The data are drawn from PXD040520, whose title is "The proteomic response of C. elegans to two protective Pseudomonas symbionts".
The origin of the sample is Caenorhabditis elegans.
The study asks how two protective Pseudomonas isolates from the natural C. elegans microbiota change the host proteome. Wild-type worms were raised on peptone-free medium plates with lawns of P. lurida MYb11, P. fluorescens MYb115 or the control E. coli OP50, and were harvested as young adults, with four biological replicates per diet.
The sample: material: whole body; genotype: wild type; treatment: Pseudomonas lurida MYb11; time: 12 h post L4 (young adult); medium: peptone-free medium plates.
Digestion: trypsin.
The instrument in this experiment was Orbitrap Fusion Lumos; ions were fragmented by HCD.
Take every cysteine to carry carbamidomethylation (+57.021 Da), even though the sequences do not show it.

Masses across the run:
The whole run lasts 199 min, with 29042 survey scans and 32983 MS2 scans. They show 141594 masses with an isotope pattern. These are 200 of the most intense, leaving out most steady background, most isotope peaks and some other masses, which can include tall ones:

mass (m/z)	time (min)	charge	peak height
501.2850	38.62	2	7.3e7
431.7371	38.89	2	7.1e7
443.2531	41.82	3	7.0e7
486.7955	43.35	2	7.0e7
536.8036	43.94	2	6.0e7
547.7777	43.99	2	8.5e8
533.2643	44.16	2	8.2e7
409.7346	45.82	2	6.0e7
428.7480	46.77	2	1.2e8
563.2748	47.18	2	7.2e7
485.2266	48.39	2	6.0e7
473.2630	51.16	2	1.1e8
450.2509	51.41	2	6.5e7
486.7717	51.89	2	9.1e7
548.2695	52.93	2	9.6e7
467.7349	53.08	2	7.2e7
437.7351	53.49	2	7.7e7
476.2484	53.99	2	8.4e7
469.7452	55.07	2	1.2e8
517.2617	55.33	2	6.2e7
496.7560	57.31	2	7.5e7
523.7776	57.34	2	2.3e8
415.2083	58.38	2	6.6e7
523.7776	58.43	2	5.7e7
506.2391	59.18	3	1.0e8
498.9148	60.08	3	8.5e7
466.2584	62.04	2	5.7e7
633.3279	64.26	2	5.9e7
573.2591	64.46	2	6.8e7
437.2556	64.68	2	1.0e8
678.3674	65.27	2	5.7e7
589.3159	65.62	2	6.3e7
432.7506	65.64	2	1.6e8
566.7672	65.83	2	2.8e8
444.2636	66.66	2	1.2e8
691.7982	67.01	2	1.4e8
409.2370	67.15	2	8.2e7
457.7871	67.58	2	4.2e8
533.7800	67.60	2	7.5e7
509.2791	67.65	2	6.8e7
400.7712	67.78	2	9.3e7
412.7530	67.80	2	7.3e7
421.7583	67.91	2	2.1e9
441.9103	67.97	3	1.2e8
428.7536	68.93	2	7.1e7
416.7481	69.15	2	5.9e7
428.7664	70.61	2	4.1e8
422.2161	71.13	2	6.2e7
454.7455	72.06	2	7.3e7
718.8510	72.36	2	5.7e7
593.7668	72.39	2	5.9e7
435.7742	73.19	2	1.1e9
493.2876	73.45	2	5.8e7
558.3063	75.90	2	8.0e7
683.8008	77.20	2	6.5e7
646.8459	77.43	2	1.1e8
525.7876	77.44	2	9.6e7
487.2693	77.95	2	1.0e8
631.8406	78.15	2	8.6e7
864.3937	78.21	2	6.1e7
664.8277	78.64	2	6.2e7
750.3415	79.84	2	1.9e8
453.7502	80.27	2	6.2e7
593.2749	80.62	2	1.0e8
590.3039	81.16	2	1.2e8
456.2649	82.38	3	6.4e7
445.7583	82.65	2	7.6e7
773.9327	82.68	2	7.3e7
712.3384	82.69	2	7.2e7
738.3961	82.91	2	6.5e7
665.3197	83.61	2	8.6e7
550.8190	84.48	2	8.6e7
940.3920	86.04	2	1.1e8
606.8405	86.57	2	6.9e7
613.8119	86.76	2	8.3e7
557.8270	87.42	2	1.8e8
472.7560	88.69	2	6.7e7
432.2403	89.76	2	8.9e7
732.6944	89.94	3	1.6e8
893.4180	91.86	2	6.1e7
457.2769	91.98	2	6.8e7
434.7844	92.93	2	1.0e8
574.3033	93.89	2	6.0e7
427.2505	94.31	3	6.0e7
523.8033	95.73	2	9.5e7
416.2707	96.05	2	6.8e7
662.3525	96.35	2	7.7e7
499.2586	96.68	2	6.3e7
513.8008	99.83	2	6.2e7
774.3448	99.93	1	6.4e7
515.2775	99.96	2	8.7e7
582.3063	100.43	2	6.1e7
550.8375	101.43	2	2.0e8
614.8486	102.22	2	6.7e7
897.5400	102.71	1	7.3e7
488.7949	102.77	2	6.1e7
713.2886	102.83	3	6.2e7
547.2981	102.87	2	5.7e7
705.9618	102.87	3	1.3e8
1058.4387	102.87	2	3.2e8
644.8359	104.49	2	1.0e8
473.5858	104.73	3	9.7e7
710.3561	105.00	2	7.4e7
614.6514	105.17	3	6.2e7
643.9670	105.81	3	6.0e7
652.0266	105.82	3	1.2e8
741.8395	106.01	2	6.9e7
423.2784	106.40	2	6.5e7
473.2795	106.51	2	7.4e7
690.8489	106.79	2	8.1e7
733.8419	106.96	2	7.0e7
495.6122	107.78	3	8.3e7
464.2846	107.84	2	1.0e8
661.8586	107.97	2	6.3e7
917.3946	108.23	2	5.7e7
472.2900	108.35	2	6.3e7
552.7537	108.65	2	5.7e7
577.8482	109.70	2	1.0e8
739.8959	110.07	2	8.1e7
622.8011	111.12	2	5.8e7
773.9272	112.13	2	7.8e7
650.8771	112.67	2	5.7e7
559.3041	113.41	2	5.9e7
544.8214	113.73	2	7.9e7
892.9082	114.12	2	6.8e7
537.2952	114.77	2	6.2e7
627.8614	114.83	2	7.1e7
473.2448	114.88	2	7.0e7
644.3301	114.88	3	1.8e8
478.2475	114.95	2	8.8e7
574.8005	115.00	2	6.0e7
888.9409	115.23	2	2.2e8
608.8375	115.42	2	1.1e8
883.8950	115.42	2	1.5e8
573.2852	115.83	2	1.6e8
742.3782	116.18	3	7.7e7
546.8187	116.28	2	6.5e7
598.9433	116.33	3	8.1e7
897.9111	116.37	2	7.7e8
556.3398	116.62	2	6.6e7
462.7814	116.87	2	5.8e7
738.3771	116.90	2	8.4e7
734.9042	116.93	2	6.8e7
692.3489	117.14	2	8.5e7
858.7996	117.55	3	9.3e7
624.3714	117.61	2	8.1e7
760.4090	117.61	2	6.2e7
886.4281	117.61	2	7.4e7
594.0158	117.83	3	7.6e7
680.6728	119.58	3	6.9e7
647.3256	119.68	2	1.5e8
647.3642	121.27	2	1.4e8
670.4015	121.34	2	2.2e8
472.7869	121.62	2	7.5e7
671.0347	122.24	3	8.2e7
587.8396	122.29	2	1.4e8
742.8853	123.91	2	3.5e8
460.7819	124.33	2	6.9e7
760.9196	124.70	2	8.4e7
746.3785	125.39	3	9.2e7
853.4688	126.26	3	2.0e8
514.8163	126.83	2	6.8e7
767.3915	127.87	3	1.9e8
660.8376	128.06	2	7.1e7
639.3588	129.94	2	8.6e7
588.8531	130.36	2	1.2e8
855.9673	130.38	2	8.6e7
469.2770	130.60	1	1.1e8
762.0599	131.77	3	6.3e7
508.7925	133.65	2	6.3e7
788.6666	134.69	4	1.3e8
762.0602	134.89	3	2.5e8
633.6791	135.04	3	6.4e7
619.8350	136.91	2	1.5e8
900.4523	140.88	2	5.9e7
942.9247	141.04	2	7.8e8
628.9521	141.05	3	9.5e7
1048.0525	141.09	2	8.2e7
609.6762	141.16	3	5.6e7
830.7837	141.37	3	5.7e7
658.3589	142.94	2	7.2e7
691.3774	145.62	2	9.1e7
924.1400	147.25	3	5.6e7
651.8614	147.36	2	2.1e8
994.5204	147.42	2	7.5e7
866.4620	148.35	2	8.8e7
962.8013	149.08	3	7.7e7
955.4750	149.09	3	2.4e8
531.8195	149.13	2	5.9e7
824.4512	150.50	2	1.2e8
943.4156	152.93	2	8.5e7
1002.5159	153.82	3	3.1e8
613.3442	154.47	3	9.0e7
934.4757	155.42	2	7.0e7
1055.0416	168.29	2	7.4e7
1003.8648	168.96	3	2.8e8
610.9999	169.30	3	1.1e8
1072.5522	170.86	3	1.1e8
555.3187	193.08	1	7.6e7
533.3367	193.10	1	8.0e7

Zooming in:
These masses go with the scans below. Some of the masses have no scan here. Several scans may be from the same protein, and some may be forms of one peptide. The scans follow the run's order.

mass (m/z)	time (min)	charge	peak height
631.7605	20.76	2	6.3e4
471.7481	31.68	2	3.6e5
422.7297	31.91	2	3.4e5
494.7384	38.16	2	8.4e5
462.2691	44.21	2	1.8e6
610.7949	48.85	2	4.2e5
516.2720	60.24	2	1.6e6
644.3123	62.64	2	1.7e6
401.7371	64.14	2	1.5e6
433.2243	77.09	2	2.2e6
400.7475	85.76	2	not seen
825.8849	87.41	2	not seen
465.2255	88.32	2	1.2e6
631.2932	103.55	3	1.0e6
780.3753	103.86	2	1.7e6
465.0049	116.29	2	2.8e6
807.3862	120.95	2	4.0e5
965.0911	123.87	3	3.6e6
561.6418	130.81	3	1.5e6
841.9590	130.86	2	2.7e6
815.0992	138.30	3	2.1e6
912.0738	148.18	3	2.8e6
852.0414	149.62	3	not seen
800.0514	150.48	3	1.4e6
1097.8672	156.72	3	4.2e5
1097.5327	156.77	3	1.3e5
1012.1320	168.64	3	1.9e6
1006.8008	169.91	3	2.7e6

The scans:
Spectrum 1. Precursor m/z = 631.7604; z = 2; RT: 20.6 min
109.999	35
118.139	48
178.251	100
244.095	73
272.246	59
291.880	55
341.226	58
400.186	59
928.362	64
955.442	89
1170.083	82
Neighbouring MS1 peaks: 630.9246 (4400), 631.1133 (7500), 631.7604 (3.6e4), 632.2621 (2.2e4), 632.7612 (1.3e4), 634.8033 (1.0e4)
Labelled peaks:
b2+	244.095
Leading candidate: DQCQEM[Oxidation]NPPK [0.60] / other [0.40]
Protein: Myosin-3 (myo-3, P12844), if the peptide is right

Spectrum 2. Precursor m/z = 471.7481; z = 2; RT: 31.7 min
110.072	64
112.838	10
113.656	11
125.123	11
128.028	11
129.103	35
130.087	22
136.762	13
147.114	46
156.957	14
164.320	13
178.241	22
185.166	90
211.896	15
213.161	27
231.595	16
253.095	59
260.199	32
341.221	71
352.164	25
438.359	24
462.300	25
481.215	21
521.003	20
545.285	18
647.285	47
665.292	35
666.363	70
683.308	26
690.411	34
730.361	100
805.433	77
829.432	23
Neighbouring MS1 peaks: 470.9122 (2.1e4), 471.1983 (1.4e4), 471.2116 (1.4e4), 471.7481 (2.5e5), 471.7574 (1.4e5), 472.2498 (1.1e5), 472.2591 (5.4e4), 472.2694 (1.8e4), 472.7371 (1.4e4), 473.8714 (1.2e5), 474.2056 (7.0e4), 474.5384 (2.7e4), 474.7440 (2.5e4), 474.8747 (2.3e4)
Labelled peaks:
y1+	147.114
y2+	260.199
y4+	462.300
y6+	690.411
y7+	805.433
b2+	253.095
b3+	352.164
b4+	481.215
b6+	683.308
y1-H2O+	129.103
y1-NH3+	130.087
b6-H2O+	665.292
imm. H	110.072
Leading candidate: HDVETTLK [0.99]
Protein: Myosin-3 (myo-3, P12844)

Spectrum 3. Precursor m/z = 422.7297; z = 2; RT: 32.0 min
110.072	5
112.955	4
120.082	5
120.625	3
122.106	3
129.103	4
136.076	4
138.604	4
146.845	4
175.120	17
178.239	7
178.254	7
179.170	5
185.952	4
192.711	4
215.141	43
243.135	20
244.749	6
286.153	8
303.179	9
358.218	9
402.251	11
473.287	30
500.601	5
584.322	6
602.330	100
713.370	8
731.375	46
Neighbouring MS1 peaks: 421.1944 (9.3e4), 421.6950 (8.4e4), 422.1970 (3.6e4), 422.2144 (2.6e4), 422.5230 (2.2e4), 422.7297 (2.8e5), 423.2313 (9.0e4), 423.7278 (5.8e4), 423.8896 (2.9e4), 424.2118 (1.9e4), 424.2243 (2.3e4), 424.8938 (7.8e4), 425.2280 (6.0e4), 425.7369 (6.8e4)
Labelled peaks:
y1+	175.120
y2+	303.179
y3+	402.251
y4+	473.287
y5+	602.330
y6+	731.375
b2+	243.135
y2-NH3+	286.153
y5-H2O+	584.322
y6-H2O+	713.370
a2+	215.141
Leading candidate: LEEAVQR [0.99]
Protein: Myosin-3 (myo-3, P12844)

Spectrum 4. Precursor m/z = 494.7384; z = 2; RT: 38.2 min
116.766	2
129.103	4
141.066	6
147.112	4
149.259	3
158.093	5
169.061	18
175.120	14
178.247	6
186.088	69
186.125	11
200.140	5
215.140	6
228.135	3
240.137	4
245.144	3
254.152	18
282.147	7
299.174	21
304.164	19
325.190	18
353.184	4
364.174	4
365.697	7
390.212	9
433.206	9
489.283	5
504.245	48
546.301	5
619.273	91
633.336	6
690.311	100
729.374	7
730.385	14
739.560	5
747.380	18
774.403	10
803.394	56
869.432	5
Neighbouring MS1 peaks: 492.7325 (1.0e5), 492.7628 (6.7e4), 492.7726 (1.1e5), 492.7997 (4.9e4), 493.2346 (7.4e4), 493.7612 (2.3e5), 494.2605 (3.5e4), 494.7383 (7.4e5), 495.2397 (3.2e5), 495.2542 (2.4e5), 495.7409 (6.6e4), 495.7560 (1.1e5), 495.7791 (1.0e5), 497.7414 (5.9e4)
Labelled peaks:
y1+	175.120
y2+	304.164
y3+	433.206
y4+	504.245
y5+	619.273
y6+	690.311
y7+	803.394
b2+	186.088
b3+	299.174
b2-NH3+	169.061
b3-NH3+	282.147
b4-NH3+	353.184
a2+	158.093
int(NL-CO)	200.140
int(NL)	228.135
Leading candidate: ANLADAEER [0.99]
Protein: Myosin-3 (myo-3, P12844)

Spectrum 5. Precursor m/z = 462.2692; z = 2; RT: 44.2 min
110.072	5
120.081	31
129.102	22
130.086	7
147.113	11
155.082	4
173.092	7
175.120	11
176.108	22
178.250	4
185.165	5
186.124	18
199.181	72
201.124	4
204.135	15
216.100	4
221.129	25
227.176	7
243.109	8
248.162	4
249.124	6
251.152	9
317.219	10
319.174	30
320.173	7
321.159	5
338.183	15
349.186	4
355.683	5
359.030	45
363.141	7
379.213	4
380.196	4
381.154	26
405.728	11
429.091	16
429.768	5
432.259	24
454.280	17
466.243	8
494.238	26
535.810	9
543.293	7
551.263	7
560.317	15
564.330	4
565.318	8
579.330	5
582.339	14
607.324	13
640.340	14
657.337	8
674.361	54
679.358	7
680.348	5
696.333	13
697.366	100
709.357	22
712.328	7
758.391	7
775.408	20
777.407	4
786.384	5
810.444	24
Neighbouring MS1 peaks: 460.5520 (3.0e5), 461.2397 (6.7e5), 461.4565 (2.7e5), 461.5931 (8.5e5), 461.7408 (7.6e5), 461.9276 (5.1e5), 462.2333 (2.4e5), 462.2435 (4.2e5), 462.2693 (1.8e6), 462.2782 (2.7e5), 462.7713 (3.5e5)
Labelled peaks:
y1+	147.113
y2+	204.135
y3+	317.219
y4+	454.280
y5+	582.339
y6+	697.366
y6++	349.186
y7+	810.444
y7++	405.728
b2+	227.176
b5+	607.324
y1-H2O+	129.102
y1-NH3+	130.086
y2-H2O+	186.124
y6-H2O+	679.358
a2+	199.181
a5+	579.330
int(QHL)	379.213
int(DQH)	381.154
int(IDQH)	494.238
imm. H	110.072
Leading candidate: LIDQHLGK [0.50] / LLDQHLGK [0.50]
Protein: Myosin-3 (myo-3, P12844) (or a close relative)
Looks chimeric with: FTNQLGSR, 2+, precursor 461.74. Ions: y1+ 175.120, b2+ 249.124, y3+ 319.174, y4+ 432.259, y5+ 560.317, y6+ 674.361, y7+ 775.408

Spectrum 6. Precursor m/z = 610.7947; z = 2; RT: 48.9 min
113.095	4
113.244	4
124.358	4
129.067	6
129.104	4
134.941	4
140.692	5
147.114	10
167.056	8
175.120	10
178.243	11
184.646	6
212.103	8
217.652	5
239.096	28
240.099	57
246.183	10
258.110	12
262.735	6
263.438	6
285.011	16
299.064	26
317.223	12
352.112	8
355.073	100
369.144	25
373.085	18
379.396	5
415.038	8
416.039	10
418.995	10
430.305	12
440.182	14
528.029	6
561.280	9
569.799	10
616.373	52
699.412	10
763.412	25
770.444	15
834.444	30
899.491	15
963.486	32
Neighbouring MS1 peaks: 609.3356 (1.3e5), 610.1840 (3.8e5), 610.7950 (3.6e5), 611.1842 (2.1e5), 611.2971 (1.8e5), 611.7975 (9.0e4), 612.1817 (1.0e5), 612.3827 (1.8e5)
Labelled peaks:
y1+	147.114
y2+	246.183
y3+	317.223
y4+	430.305
y6+	616.373
y7+	763.412
y8+	834.444
y9+	963.486
b2+	258.110
y1-H2O+	129.104
y7-CH4SO+	699.412
y8-CH4SO+	770.444
y9-CH4SO+	899.491
b2-H2O+	240.099
b3-H2O+	369.144
b4-H2O+	440.182
Leading candidate: EQEAM[Oxidation]GELAVK [0.99]
Protein: Myosin-3 (myo-3, P12844)

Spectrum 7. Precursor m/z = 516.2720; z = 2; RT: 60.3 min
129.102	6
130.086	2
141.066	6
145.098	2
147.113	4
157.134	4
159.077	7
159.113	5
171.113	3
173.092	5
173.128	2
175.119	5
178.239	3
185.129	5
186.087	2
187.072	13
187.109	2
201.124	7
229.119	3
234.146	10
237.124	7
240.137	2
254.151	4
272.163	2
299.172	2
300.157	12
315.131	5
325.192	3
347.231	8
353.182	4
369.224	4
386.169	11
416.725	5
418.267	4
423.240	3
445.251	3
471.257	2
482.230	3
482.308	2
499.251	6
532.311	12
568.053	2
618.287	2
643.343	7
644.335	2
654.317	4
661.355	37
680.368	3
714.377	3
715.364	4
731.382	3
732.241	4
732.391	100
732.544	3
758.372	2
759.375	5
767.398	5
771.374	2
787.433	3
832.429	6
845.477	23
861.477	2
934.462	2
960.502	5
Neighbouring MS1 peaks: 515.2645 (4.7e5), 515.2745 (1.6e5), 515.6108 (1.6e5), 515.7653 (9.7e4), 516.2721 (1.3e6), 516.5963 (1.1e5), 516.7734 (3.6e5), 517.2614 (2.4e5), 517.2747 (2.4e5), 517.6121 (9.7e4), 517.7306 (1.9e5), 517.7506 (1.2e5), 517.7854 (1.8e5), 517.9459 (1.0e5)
Labelled peaks:
y1+	147.113
y2+	234.146
y3+	347.231
y4+	418.267
y5+	532.311
y6+	661.355
y7+	732.391
y8+	845.477
y8++	423.240
y9+	960.502
b2+	187.072
b3+	300.157
y1-H2O+	129.102
y1-NH3+	130.086
y6-H2O+	643.343
y7-H2O+	714.377
y7-NH3+	715.364
b4-H2O+	353.182
b5-H2O+	482.230
a2+	159.077
a3+	272.163
int(IA-CO)	157.134
int(LS-CO)	173.128
int(IA)	185.129
int(NA)	186.087
int(LS)	201.124
int(DI)	229.119
int(NAL)	299.172
int(AEN)	315.131
int(AENA)	386.169
Leading candidate: ADIAENALSK [0.99]
Protein: Myosin-3 (myo-3, P12844)

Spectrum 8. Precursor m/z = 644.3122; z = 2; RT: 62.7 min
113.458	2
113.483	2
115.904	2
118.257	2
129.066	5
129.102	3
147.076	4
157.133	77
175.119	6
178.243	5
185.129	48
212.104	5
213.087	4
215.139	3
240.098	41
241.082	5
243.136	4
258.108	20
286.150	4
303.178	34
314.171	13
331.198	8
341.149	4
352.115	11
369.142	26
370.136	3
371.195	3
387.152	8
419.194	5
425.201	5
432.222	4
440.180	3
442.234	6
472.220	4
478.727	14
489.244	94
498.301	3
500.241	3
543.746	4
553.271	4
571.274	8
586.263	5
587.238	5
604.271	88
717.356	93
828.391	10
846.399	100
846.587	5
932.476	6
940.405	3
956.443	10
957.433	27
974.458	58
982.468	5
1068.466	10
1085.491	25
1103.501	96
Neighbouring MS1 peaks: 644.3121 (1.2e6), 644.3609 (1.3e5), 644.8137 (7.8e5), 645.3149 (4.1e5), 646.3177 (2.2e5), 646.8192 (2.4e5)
Labelled peaks:
y1+	175.119
y2+	303.178
y3+	432.222
y4+	489.244
y5+	604.271
y6+	717.356
y7+	846.399
y8+	974.458
y9+	1103.501
b2+	185.129
b3+	314.171
b4+	442.234
b5+	571.274
y2-NH3+	286.150
y4-NH3+	472.220
y5-H2O+	586.263
y7-H2O+	828.391
y8-H2O+	956.443
y8-NH3+	957.433
y8-H2O++	478.727
y9-H2O+	1085.491
y9-NH3++	543.746
b4-NH3+	425.201
a2+	157.133
int(IE-CO)	215.139
int(EQ-H2O)	240.098
int(IE)	243.136
int(EQ)	258.108
int(EQE-H2O)	369.142
int(IEQ)	371.195
int(EQE)	387.152
int(IEQE)	500.241
Leading candidate: AIEQELDGEQR [0.99]
Protein: Myosin-3 (myo-3, P12844)

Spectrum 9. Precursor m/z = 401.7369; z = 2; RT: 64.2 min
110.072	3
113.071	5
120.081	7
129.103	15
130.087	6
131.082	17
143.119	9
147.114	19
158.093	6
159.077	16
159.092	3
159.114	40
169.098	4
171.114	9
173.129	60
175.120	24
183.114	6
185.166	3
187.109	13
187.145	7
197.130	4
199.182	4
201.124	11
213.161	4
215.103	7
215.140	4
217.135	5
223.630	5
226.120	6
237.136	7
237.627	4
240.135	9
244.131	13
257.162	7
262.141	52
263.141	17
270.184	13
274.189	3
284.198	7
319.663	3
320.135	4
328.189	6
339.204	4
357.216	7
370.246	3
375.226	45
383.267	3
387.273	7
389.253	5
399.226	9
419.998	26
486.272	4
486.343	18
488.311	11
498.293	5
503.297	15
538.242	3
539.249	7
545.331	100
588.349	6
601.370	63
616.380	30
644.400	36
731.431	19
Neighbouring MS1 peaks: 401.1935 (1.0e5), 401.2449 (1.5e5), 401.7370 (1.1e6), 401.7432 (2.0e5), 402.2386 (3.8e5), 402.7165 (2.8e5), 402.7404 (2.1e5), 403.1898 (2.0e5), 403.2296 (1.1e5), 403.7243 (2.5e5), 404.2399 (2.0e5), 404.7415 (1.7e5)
Labelled peaks:
y1+	147.114
y2+	262.141
y3+	375.226
y4+	488.311
y5+	545.331
y6+	644.400
y7+	731.431
b2+	159.077
y1-H2O+	129.103
y1-NH3+	130.087
y2-H2O+	244.131
y3-H2O+	357.216
b3-H2O+	240.135
a2+	131.082
int(VGI)	270.184
int(GIL)	284.198
int(VGIL)	383.267
int(GILD)	399.226
Leading candidate: ASVGILDK [0.99]
Protein: Myosin-3 (myo-3, P12844)

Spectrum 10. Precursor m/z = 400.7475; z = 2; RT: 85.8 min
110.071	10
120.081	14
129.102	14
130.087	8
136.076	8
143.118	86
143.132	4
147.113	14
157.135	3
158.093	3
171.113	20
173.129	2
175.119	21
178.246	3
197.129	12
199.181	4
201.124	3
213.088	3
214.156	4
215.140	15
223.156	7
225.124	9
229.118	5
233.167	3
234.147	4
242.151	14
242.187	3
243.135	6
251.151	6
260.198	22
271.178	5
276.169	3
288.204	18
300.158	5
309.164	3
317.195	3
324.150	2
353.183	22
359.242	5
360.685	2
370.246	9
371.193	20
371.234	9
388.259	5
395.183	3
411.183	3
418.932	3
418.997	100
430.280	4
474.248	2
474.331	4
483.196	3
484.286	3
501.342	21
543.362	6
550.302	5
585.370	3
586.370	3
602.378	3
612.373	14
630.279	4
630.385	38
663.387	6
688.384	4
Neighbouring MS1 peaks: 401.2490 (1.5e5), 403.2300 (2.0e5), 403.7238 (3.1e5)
Labelled peaks:
y1+	147.113
y2+	260.198
y3+	388.259
y4+	501.342
y5+	630.385
b2+	171.113
b3+	300.158
y1-H2O+	129.102
y1-NH3+	130.087
y2-H2O+	242.187
y3-H2O+	370.246
y3-NH3+	371.234
y5-H2O+	612.373
a2+	143.118
int(ELQ-H2O)	353.183
int(ELQ)	371.193
Leading candidate: GLELQIK [0.98]
Protein: Myosin-3 (myo-3, P12844)

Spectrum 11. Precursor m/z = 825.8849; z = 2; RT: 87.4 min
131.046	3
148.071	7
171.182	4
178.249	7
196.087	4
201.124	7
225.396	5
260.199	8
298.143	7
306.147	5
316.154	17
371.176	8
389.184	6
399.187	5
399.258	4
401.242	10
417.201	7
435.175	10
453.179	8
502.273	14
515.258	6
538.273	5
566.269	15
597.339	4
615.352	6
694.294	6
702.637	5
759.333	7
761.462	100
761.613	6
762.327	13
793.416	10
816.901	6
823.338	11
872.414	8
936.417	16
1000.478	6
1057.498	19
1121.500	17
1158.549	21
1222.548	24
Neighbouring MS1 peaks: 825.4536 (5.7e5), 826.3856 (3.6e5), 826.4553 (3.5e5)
Labelled peaks:
y5+	694.294
y6+	823.338
y7+	936.417
y9+	1121.500
y10+	1222.548
b2+	201.124
b3+	316.154
y6-CH4SO+	759.333
y7-CH4SO+	872.414
y8-CH4SO+	1000.478
y9-CH4SO+	1057.498
y10-CH4SO+	1158.549
b3-H2O+	298.143
int(SDIT)	417.201
Leading candidate: LSDITGQLEDM[Oxidation]QER [0.99]
Protein: Myosin-3 (myo-3, P12844)

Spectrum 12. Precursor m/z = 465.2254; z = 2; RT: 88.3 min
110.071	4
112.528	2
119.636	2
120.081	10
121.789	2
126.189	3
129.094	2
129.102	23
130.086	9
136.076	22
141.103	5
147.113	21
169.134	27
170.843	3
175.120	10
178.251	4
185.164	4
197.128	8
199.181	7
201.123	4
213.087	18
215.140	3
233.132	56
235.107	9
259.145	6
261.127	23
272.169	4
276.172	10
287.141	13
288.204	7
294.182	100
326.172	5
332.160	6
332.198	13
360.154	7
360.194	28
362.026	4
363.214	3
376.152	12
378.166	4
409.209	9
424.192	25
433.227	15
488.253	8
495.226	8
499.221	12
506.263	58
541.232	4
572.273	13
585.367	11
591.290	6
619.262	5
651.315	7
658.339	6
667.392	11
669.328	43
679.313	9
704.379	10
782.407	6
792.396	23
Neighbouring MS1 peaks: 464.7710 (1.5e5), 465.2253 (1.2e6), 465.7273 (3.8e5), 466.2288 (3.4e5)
Labelled peaks:
y1+	147.113
y2+	294.182
y3+	409.209
y4+	506.263
y5+	669.328
y6+	782.407
b2+	261.127
b3+	424.192
y1-H2O+	129.102
y1-NH3+	130.086
y2-H2O+	276.172
y4-H2O+	488.253
y5-H2O+	651.315
b2-CH4SO+	197.128
b3-CH4SO+	360.194
b5-CH4SO+	572.273
a2+	233.132
precursor-CH4SO++	433.227
int(PD)	213.087
int(PDF)	360.154
int(YPD)	376.152
imm. F	120.081
imm. Y	136.076
Leading candidate: M[Oxidation]LYPDFK [0.99]
Protein: Myosin-3 (myo-3, P12844)

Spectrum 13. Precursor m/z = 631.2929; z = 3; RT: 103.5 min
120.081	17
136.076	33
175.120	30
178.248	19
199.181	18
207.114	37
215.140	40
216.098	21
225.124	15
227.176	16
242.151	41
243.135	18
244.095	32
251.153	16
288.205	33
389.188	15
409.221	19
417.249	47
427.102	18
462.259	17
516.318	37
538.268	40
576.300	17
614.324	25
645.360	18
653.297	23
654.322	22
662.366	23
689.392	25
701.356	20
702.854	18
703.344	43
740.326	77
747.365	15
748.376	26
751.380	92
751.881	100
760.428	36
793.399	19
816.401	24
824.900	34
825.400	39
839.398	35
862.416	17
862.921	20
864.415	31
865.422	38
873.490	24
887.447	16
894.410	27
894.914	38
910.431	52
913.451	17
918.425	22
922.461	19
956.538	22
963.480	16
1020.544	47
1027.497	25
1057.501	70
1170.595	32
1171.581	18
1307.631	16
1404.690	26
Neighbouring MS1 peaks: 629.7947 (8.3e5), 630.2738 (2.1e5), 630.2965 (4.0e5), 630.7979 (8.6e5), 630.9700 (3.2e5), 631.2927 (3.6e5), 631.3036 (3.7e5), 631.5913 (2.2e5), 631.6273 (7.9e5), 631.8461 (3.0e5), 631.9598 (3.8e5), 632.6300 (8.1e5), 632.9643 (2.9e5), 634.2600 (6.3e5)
Labelled peaks:
y1+	175.120
y3+	409.221
y4+	538.268
y5+	653.297
y6+	740.326
y7+	839.398
y8+	910.431
y9+	1057.501
y10+	1170.595
y11+	1307.631
y11++	654.322
y12+	1404.690
y12++	702.854
y13++	751.380
y14++	824.900
b2+	244.095
a2+	216.098
imm. F	120.081
imm. Y	136.076
y13++ iso1	751.881
y14++ iso1	825.400
Leading candidate: NEM[Oxidation]PPHLFAVSDEAYR [0.99]
Protein: Myosin-3 (myo-3, P12844)

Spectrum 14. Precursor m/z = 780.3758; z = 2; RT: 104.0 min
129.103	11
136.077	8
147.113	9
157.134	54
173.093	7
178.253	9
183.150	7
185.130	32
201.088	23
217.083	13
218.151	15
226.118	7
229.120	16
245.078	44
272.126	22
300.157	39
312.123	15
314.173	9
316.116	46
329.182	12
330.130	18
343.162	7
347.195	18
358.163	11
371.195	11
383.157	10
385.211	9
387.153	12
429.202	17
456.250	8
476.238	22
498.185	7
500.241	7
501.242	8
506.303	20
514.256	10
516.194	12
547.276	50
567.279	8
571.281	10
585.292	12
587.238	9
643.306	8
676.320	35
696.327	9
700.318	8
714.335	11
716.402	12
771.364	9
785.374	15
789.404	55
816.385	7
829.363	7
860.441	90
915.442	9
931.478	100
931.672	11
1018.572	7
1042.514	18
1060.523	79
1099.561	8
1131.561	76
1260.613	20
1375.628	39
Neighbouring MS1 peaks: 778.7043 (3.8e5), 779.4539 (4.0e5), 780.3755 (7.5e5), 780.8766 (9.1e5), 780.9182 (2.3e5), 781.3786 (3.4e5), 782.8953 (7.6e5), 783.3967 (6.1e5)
Labelled peaks:
y1+	147.113
y2+	218.151
y3+	347.195
y4+	476.238
y5+	547.276
y6+	676.320
y7+	789.404
y8+	860.441
y9+	931.478
y10+	1060.523
y11+	1131.561
y12+	1260.613
y13+	1375.628
b2+	185.130
b3+	300.157
b4+	429.202
b5+	500.241
b7+	700.318
b8+	771.364
y1-H2O+	129.103
y3-H2O+	329.182
y10-H2O+	1042.514
a2+	157.134
int(EA-CO)	173.093
int(EA)	201.088
int(DE-CO)	217.083
int(LD)	229.120
int(DE)	245.078
int(AEA)	272.126
int(EAE-H2O)	312.123
int(ALE)	314.173
int(DEA)	316.116
int(EAE)	330.130
int(AEAA)	343.162
int(LDE)	358.163
int(EAAL)	385.211
Leading candidate: ALDEAEAALEAEEAK [0.99]
Protein: Myosin-3 (myo-3, P12844)

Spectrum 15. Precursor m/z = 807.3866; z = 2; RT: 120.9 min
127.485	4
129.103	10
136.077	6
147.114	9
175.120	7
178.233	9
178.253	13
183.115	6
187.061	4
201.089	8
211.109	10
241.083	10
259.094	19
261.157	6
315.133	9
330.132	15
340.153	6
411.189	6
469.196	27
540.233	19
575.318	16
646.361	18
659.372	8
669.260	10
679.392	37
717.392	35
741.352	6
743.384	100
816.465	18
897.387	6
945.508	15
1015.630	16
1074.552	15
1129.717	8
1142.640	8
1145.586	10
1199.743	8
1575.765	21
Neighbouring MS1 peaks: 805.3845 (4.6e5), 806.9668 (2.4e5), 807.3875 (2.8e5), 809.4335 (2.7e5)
Labelled peaks:
y1+	147.114
y2+	261.157
y5+	575.318
y6+	646.361
y7+	717.392
y8+	816.465
y9+	945.508
y10+	1074.552
y11+	1145.586
b2+	211.109
b3+	340.153
b4+	469.196
b5+	540.233
b8+	897.387
y1-H2O+	129.103
a2+	183.115
int(EA)	201.089
int(EE-H2O)	241.083
int(EE)	259.094
int(EEA)	330.132
Leading candidate: [Gln->pyro-Glu]-QVEEAEEVAASNLNK [0.99]
Protein: Myosin-3 (myo-3, P12844)

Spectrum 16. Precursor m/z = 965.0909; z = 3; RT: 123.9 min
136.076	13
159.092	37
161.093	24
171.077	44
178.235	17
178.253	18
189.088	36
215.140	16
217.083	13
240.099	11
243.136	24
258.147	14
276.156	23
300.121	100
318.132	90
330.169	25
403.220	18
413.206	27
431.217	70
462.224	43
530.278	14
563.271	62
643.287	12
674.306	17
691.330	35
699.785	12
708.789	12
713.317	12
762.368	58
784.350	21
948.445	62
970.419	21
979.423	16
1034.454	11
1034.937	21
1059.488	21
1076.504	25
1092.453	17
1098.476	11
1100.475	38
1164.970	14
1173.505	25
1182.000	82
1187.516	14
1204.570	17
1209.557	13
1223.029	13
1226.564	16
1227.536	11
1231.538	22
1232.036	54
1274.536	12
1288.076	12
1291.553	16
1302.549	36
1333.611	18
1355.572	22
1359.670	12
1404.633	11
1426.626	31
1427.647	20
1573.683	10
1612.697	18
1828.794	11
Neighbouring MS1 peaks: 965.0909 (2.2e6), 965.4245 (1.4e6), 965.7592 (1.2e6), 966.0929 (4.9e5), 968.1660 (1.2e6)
Labelled peaks: -
Leading candidate: none found

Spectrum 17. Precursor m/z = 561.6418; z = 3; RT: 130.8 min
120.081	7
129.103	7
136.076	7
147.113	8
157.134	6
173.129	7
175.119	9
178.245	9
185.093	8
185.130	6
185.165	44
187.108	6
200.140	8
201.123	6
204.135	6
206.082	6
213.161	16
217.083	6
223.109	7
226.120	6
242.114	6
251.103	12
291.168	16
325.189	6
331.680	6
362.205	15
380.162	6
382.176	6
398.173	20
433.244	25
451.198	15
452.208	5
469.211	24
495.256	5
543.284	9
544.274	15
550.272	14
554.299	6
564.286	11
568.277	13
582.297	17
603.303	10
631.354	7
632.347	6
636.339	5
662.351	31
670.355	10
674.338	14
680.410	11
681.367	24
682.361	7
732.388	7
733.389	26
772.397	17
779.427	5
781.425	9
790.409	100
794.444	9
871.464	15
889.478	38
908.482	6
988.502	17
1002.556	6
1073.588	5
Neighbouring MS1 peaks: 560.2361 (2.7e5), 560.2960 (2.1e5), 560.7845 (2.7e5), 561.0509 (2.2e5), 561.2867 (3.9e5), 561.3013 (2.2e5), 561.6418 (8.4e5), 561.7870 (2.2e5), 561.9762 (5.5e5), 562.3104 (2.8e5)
Labelled peaks:
y1+	147.113
y2+	204.135
y3+	291.168
y4+	362.205
y5+	433.244
y7+	662.351
y7++	331.680
y8+	733.389
y9+	790.409
y10+	889.478
y11+	1002.556
y12+	1073.588
b2+	213.161
b6+	681.367
b7+	794.444
y1-H2O+	129.103
y2-NH3+	187.108
y6-H2O+	543.284
y6-NH3+	544.274
y9-H2O+	772.397
y10-H2O+	871.464
a2+	185.165
int(AI-CO)	157.134
int(IS-CO)	173.129
int(AI)	185.130
int(IS)	201.123
int(SY-CO)	223.109
int(SY)	251.103
int(SYF-H2O)	380.162
int(YFA)	382.176
int(SYF)	398.173
int(SYFA)	469.211
imm. F	120.081
imm. Y	136.076
Leading candidate: VISYFAIVGATQAASGK [0.99]
Protein: Myosin-3 (myo-3, P12844)
Looks chimeric with: NIKPQVLSEMISNLAYQHR, 4+, precursor 561.05. Ions: y1+ 175.119, y4+ 603.303, y5+ 674.338, b6+ 680.410, y8+ 988.502

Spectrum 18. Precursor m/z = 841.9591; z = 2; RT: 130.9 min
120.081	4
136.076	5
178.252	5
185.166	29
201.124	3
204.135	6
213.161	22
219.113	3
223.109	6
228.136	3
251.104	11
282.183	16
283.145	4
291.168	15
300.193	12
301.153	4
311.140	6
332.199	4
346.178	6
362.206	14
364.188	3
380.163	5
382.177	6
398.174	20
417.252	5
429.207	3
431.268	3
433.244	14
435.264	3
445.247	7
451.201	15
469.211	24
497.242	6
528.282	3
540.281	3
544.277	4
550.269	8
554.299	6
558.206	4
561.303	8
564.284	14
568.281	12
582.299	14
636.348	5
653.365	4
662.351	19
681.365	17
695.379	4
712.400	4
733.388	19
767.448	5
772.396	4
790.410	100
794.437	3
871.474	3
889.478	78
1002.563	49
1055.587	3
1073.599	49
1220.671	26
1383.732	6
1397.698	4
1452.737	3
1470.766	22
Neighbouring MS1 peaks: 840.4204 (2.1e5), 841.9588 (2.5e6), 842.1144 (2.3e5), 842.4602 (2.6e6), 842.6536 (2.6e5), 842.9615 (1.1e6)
The same neutral mass as scan 17, at another charge and at about the same time. The peaks in common include that scan's y4+, y5+, y7+, y8+, y9+, y10+, y11+ and y12+.
Labelled peaks:
y2+	204.135
y3+	291.168
y4+	362.206
y5+	433.244
y6+	561.303
y7+	662.351
y8+	733.388
y9+	790.410
y10+	889.478
y10++	445.247
y11+	1002.563
y12+	1073.599
y13+	1220.671
y14+	1383.732
y15+	1470.766
b2+	213.161
b3+	300.193
b6+	681.365
y6-NH3+	544.277
y9-H2O+	772.396
y10-H2O+	871.474
y12-H2O+	1055.587
b3-H2O+	282.183
a2+	185.166
a6+	653.365
int(IS)	201.124
int(FA)	219.113
int(SY-CO)	223.109
int(VGA)	228.136
int(SY)	251.104
int(YF-CO)	283.145
int(ATQ)	301.153
int(YF)	311.140
int(FAI)	332.199
int(ISY-H2O)	346.178
int(ISY)	364.188
int(SYF-H2O)	380.163
int(YFA)	382.177
int(SYF)	398.174
int(FAIV)	431.268
int(SYFA)	469.211
imm. F	120.081
imm. Y	136.076
Leading candidate: VISYFAIVGATQAASGK [0.99]
Protein: Myosin-3 (myo-3, P12844)

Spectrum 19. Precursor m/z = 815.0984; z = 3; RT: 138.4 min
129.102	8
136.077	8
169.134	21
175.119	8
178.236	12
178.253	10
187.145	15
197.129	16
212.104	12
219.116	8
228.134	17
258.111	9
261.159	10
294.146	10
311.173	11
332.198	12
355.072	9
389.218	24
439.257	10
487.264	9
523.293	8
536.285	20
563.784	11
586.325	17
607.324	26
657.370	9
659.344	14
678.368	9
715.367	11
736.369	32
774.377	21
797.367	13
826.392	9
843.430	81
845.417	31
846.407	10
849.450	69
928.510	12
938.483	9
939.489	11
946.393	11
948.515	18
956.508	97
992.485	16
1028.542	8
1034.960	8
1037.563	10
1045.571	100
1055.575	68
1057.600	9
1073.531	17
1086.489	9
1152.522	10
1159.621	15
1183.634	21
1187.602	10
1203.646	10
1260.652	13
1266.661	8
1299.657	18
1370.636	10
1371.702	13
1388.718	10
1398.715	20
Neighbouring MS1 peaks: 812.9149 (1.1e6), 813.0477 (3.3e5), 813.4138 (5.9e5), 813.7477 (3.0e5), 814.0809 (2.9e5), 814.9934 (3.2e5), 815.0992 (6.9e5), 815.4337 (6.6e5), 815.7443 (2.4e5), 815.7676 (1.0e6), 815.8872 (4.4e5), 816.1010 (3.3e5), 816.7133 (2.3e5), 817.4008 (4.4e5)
Labelled peaks:
y3+	332.198
y4+	389.218
y5+	536.285
y6+	607.324
y7+	736.369
y8+	849.450
y9+	948.515
y10+	1045.571
y10++	523.293
y11+	1159.621
y12+	1260.652
y13+	1388.718
b6+	586.325
b7+	715.367
b8+	843.430
b9+	956.508
b10+	1055.575
b11+	1183.634
b13+	1398.715
y1-H2O+	129.102
y10-NH3+	1028.542
y13-NH3+	1371.702
b8-NH3+	826.392
b9-H2O+	938.483
b9-NH3+	939.489
b10-H2O+	1037.563
b12-H2O+	1266.661
a9+	928.510
int(PV-CO)	169.134
int(PV)	197.129
int(NP)	212.104
int(VQ)	228.134
int(EQ)	258.111
int(NPV)	311.173
int(PVLE)	439.257
Leading candidate: KGGTLEEQIVQTNPVLEAFGNAK [0.99]
Protein: Myosin-3 (myo-3, P12844)
Looks chimeric with: EM[Oxidation]IGDQQQVVIIDLADTANPTR, 3+, precursor 815.08. Ions: y1+ 175.119, y4+ 487.264, y7+ 774.377, y8+ 845.417, b8+ 946.393, y10+ 1073.531

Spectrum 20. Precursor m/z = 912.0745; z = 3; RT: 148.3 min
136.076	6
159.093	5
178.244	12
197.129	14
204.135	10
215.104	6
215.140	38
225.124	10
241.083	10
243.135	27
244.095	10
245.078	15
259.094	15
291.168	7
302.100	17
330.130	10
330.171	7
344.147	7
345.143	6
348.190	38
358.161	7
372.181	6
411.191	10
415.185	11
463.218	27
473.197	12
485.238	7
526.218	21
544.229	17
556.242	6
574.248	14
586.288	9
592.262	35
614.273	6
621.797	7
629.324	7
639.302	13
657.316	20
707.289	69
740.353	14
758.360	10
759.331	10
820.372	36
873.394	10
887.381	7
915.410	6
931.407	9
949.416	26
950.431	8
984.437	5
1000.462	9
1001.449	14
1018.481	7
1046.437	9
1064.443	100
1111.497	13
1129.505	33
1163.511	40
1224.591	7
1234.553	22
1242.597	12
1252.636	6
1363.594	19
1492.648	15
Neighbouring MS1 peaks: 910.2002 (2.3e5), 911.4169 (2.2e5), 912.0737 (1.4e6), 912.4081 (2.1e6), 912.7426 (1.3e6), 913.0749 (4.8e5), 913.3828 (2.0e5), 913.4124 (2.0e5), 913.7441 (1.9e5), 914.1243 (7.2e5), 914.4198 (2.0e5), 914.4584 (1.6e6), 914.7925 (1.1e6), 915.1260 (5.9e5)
Labelled peaks:
y2+	204.135
y3+	291.168
y4+	348.190
y5+	463.218
y6+	592.262
y7+	707.289
y8+	820.372
y9+	949.416
y10+	1064.443
y11+	1163.511
y12+	1234.553
y13+	1363.594
y14+	1492.648
b2+	243.135
b5+	544.229
b6+	657.316
b7+	758.360
b8+	873.394
b9+	1001.449
b10+	1129.505
b11+	1242.597
y6-H2O+	574.248
y7-H2O++	345.143
y10-H2O+	1046.437
b2-H2O+	225.124
b4-H2O+	411.191
b5-H2O+	526.218
b6-H2O+	639.302
b7-H2O+	740.353
b10-H2O+	1111.497
b11-H2O+	1224.591
a2+	215.140
int(VD)	215.104
int(EE-H2O)	241.083
int(DQ)	244.095
int(DE)	245.078
int(EE)	259.094
int(ADD)	302.100
int(EEA)	330.130
int(DDL)	344.147
int(DEI)	358.161
int(LEE)	372.181
int(IADD)	415.185
int(DQQL)	485.238
Leading candidate: EIADDLTDQQLEEAVDEIDEDGSGK [0.99]
Protein: EF-hand domain-containing protein (pat-10, G5EF37)

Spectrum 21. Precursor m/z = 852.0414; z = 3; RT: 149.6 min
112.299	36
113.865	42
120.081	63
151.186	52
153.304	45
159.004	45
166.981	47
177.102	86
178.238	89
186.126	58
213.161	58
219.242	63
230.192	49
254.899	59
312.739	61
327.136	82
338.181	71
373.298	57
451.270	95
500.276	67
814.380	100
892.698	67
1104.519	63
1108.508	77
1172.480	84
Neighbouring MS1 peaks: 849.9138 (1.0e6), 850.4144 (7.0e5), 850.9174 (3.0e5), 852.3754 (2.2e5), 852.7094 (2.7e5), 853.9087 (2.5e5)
Labelled peaks:
y2+	338.181
y3+	451.270
y6+	814.380
y9+	1172.480
imm. F	120.081
Leading candidate: LTQEAFDIMGFEDNETM[Oxidation]DLYR [0.60] / other [0.40]
Protein: Myosin-3 (myo-3, P12844), if the peptide is right

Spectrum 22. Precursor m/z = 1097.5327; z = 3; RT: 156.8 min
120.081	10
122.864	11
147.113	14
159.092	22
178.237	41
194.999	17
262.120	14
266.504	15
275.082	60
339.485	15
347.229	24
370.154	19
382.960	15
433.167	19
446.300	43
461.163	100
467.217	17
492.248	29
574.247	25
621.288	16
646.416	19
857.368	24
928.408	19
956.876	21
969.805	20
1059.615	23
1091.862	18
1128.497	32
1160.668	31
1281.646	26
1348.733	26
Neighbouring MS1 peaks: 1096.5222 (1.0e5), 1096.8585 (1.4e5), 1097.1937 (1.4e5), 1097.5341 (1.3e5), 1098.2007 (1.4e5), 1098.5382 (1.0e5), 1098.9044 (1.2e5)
Labelled peaks:
y1+	147.113
y3+	347.229
y4+	446.300
y6+	646.416
y10+	1059.615
y11+	1160.668
y13+	1348.733
b2+	275.082
b3+	461.163
b4+	574.247
a3+	433.167
precursor-NH3+++	1091.862
imm. F	120.081
imm. W	159.092
Leading candidate: NCWIPDPEDGFVAAEIQSTTGEQVTVVTVK [0.90]
Protein: Myosin-3 (myo-3, P12844)

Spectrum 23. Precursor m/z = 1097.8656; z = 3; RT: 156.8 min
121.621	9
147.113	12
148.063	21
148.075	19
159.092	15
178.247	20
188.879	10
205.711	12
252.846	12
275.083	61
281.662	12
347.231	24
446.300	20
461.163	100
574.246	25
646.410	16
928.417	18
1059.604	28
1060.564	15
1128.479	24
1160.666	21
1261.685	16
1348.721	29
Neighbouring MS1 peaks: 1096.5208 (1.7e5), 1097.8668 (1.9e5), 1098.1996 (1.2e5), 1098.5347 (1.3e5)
Labelled peaks:
y1+	147.113
y3+	347.231
y4+	446.300
y6+	646.410
y10+	1059.604
y11+	1160.666
y12+	1261.685
y13+	1348.721
b2+	275.083
b3+	461.163
b4+	574.246
imm. W	159.092
Leading candidate: NCWIPDPEDGFVAAEIQSTTGEQVTVVTVK picked at isotope +1 [0.85] / other [0.15]
Protein: Myosin-3 (myo-3, P12844)

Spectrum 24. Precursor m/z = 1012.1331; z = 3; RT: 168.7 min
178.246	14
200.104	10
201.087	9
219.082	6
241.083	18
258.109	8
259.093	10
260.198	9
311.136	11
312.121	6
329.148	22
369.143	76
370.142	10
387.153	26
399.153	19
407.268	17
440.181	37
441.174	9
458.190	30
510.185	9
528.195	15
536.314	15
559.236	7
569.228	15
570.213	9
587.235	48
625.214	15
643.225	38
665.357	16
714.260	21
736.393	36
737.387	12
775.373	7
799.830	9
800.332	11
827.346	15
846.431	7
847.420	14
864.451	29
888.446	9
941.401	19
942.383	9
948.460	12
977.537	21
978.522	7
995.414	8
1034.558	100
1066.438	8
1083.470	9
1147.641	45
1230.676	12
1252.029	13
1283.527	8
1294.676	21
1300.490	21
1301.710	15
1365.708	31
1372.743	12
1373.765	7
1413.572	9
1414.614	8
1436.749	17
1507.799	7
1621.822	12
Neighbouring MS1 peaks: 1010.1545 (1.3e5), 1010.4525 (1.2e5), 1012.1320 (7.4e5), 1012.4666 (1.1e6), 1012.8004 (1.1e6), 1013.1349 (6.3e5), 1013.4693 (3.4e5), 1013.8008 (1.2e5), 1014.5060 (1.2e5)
Labelled peaks:
y2+	260.198
y3+	407.268
y4+	536.314
y5+	665.357
y6+	736.393
y7+	864.451
y8+	977.537
y9+	1034.558
y10+	1147.641
y11+	1294.676
y12+	1365.708
y13+	1436.749
y14+	1507.799
y15+	1621.822
b2+	259.093
b3+	387.153
b4+	458.190
b5+	587.235
b12+	1300.490
b13+	1413.572
y7-H2O+	846.431
y7-NH3+	847.420
y11-CH4SO+	1230.676
y12-CH4SO+	1301.710
b2-H2O+	241.083
b3-H2O+	369.143
b4-H2O+	440.181
b5-H2O+	569.228
b5-NH3+	570.213
a5+	559.236
int(QA)	200.104
int(AE)	201.087
int(AM[Oxidation])	219.082
int(EQ)	258.109
int(EQA-H2O)	311.136
int(EQA)	329.148
int(EPDG)	399.153
int(PDGEE)	528.195
int(PDGEED)	643.225
Leading candidate: EEQAEPDGEEDALNAAAM[Oxidation]LGIQAEEFLK [0.99]
Protein: Myosin-3 (myo-3, P12844)

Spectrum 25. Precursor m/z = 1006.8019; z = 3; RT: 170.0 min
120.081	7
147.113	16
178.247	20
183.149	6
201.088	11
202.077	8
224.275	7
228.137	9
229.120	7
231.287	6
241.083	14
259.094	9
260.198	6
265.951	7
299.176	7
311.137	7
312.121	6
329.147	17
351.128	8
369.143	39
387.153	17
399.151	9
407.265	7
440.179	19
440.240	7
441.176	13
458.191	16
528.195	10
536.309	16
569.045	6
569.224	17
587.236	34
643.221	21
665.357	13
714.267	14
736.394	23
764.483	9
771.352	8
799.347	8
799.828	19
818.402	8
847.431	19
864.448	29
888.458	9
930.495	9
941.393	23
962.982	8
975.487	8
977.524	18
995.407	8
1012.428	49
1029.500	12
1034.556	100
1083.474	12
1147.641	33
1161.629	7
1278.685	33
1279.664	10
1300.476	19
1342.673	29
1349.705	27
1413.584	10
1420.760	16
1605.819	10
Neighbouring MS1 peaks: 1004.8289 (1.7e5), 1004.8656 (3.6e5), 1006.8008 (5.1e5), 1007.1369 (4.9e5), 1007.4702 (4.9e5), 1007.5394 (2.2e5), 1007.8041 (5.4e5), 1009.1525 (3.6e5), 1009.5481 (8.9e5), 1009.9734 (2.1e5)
Relative to scan 24, this peptide measures about 15.99 Da lighter. The peaks in common include scan 24's y3+, y4+, y5+, y6+, y7+, y8+, y9+ and y10+. Moved by the same mass: that scan's y11+ to 1278.685, y12+ to 1349.705, y13+ to 1420.760, y15+ to 1605.819.
Labelled peaks:
y1+	147.113
y2+	260.198
y3+	407.265
y4+	536.309
y5+	665.357
y6+	736.394
y7+	864.448
y8+	977.524
y9+	1034.556
y10+	1147.641
y11+	1278.685
y12+	1349.705
y13+	1420.760
y15+	1605.819
b2+	259.094
b3+	387.153
b4+	458.191
b5+	587.236
b12+	1300.476
b13+	1413.584
y7-NH3+	847.431
b2-H2O+	241.083
b3-H2O+	369.143
b4-H2O+	440.179
b5-H2O+	569.224
int(AE)	201.088
int(LN)	228.137
int(EQA-H2O)	311.137
int(EQA)	329.147
int(EPDG)	399.151
int(PDGEE)	528.195
int(PDGEED)	643.221
imm. F	120.081
Leading candidate: EEQAEPDGEEDALNAAAMLGIQAEEFLK [0.99]
Protein: Myosin-3 (myo-3, P12844)

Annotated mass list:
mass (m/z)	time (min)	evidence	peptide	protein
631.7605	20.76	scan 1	DQCQEM[Oxidation]NPPK (uncertain)	myo-3, if the peptide is right
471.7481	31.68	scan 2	HDVETTLK	myo-3
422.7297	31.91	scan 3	LEEAVQR	myo-3
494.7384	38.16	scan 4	ANLADAEER	myo-3
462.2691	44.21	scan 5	LIDQHLGK (I or L uncertain)	myo-3 (or a close relative)
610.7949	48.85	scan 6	EQEAM[Oxidation]GELAVK	myo-3
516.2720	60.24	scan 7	ADIAENALSK	myo-3
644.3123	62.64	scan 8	AIEQELDGEQR	myo-3
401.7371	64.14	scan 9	ASVGILDK	myo-3
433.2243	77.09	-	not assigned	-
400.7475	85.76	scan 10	GLELQIK	myo-3
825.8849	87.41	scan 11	LSDITGQLEDM[Oxidation]QER	myo-3
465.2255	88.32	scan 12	M[Oxidation]LYPDFK	myo-3
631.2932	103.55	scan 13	NEM[Oxidation]PPHLFAVSDEAYR	myo-3
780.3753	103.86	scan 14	ALDEAEAALEAEEAK	myo-3
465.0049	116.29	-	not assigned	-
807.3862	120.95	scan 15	[Gln->pyro-Glu]-QVEEAEEVAASNLNK	myo-3
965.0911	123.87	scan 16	not assigned	-
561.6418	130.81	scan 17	VISYFAIVGATQAASGK	myo-3
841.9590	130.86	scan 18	VISYFAIVGATQAASGK	myo-3
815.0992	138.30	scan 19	KGGTLEEQIVQTNPVLEAFGNAK	myo-3
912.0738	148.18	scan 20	EIADDLTDQQLEEAVDEIDEDGSGK	pat-10
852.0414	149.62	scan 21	LTQEAFDIMGFEDNETM[Oxidation]DLYR (uncertain)	myo-3, if the peptide is right
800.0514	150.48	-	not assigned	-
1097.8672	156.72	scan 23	NCWIPDPEDGFVAAEIQSTTGEQVTVVTVK picked at isotope +1	myo-3
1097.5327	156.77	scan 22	NCWIPDPEDGFVAAEIQSTTGEQVTVVTVK	myo-3
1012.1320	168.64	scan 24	EEQAEPDGEEDALNAAAM[Oxidation]LGIQAEEFLK	myo-3
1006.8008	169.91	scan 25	EEQAEPDGEEDALNAAAMLGIQAEEFLK	myo-3

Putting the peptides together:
- Scans 2, 3, 4, 5, 6, 7, 8, 9, 10, 11, 12, 13, 14, 15, 17, 18, 19, 22, 23, 24 and 25: 18 peptides of Myosin-3 (myo-3, P12844). These scans cover residues 37-66, 149-164, 192-208, 215-237, 373-400, 556-563, 725-731, 750-757, 858-868, 872-878, 909-917, 932-945, 1087-1094, 1556-1570, 1798-1804, 1834-1844, 1894-1908 and 1923-1932 of its 1969 residues. 1 of the peptides could also come from a close relative. Scans 1 and 21 may belong here too.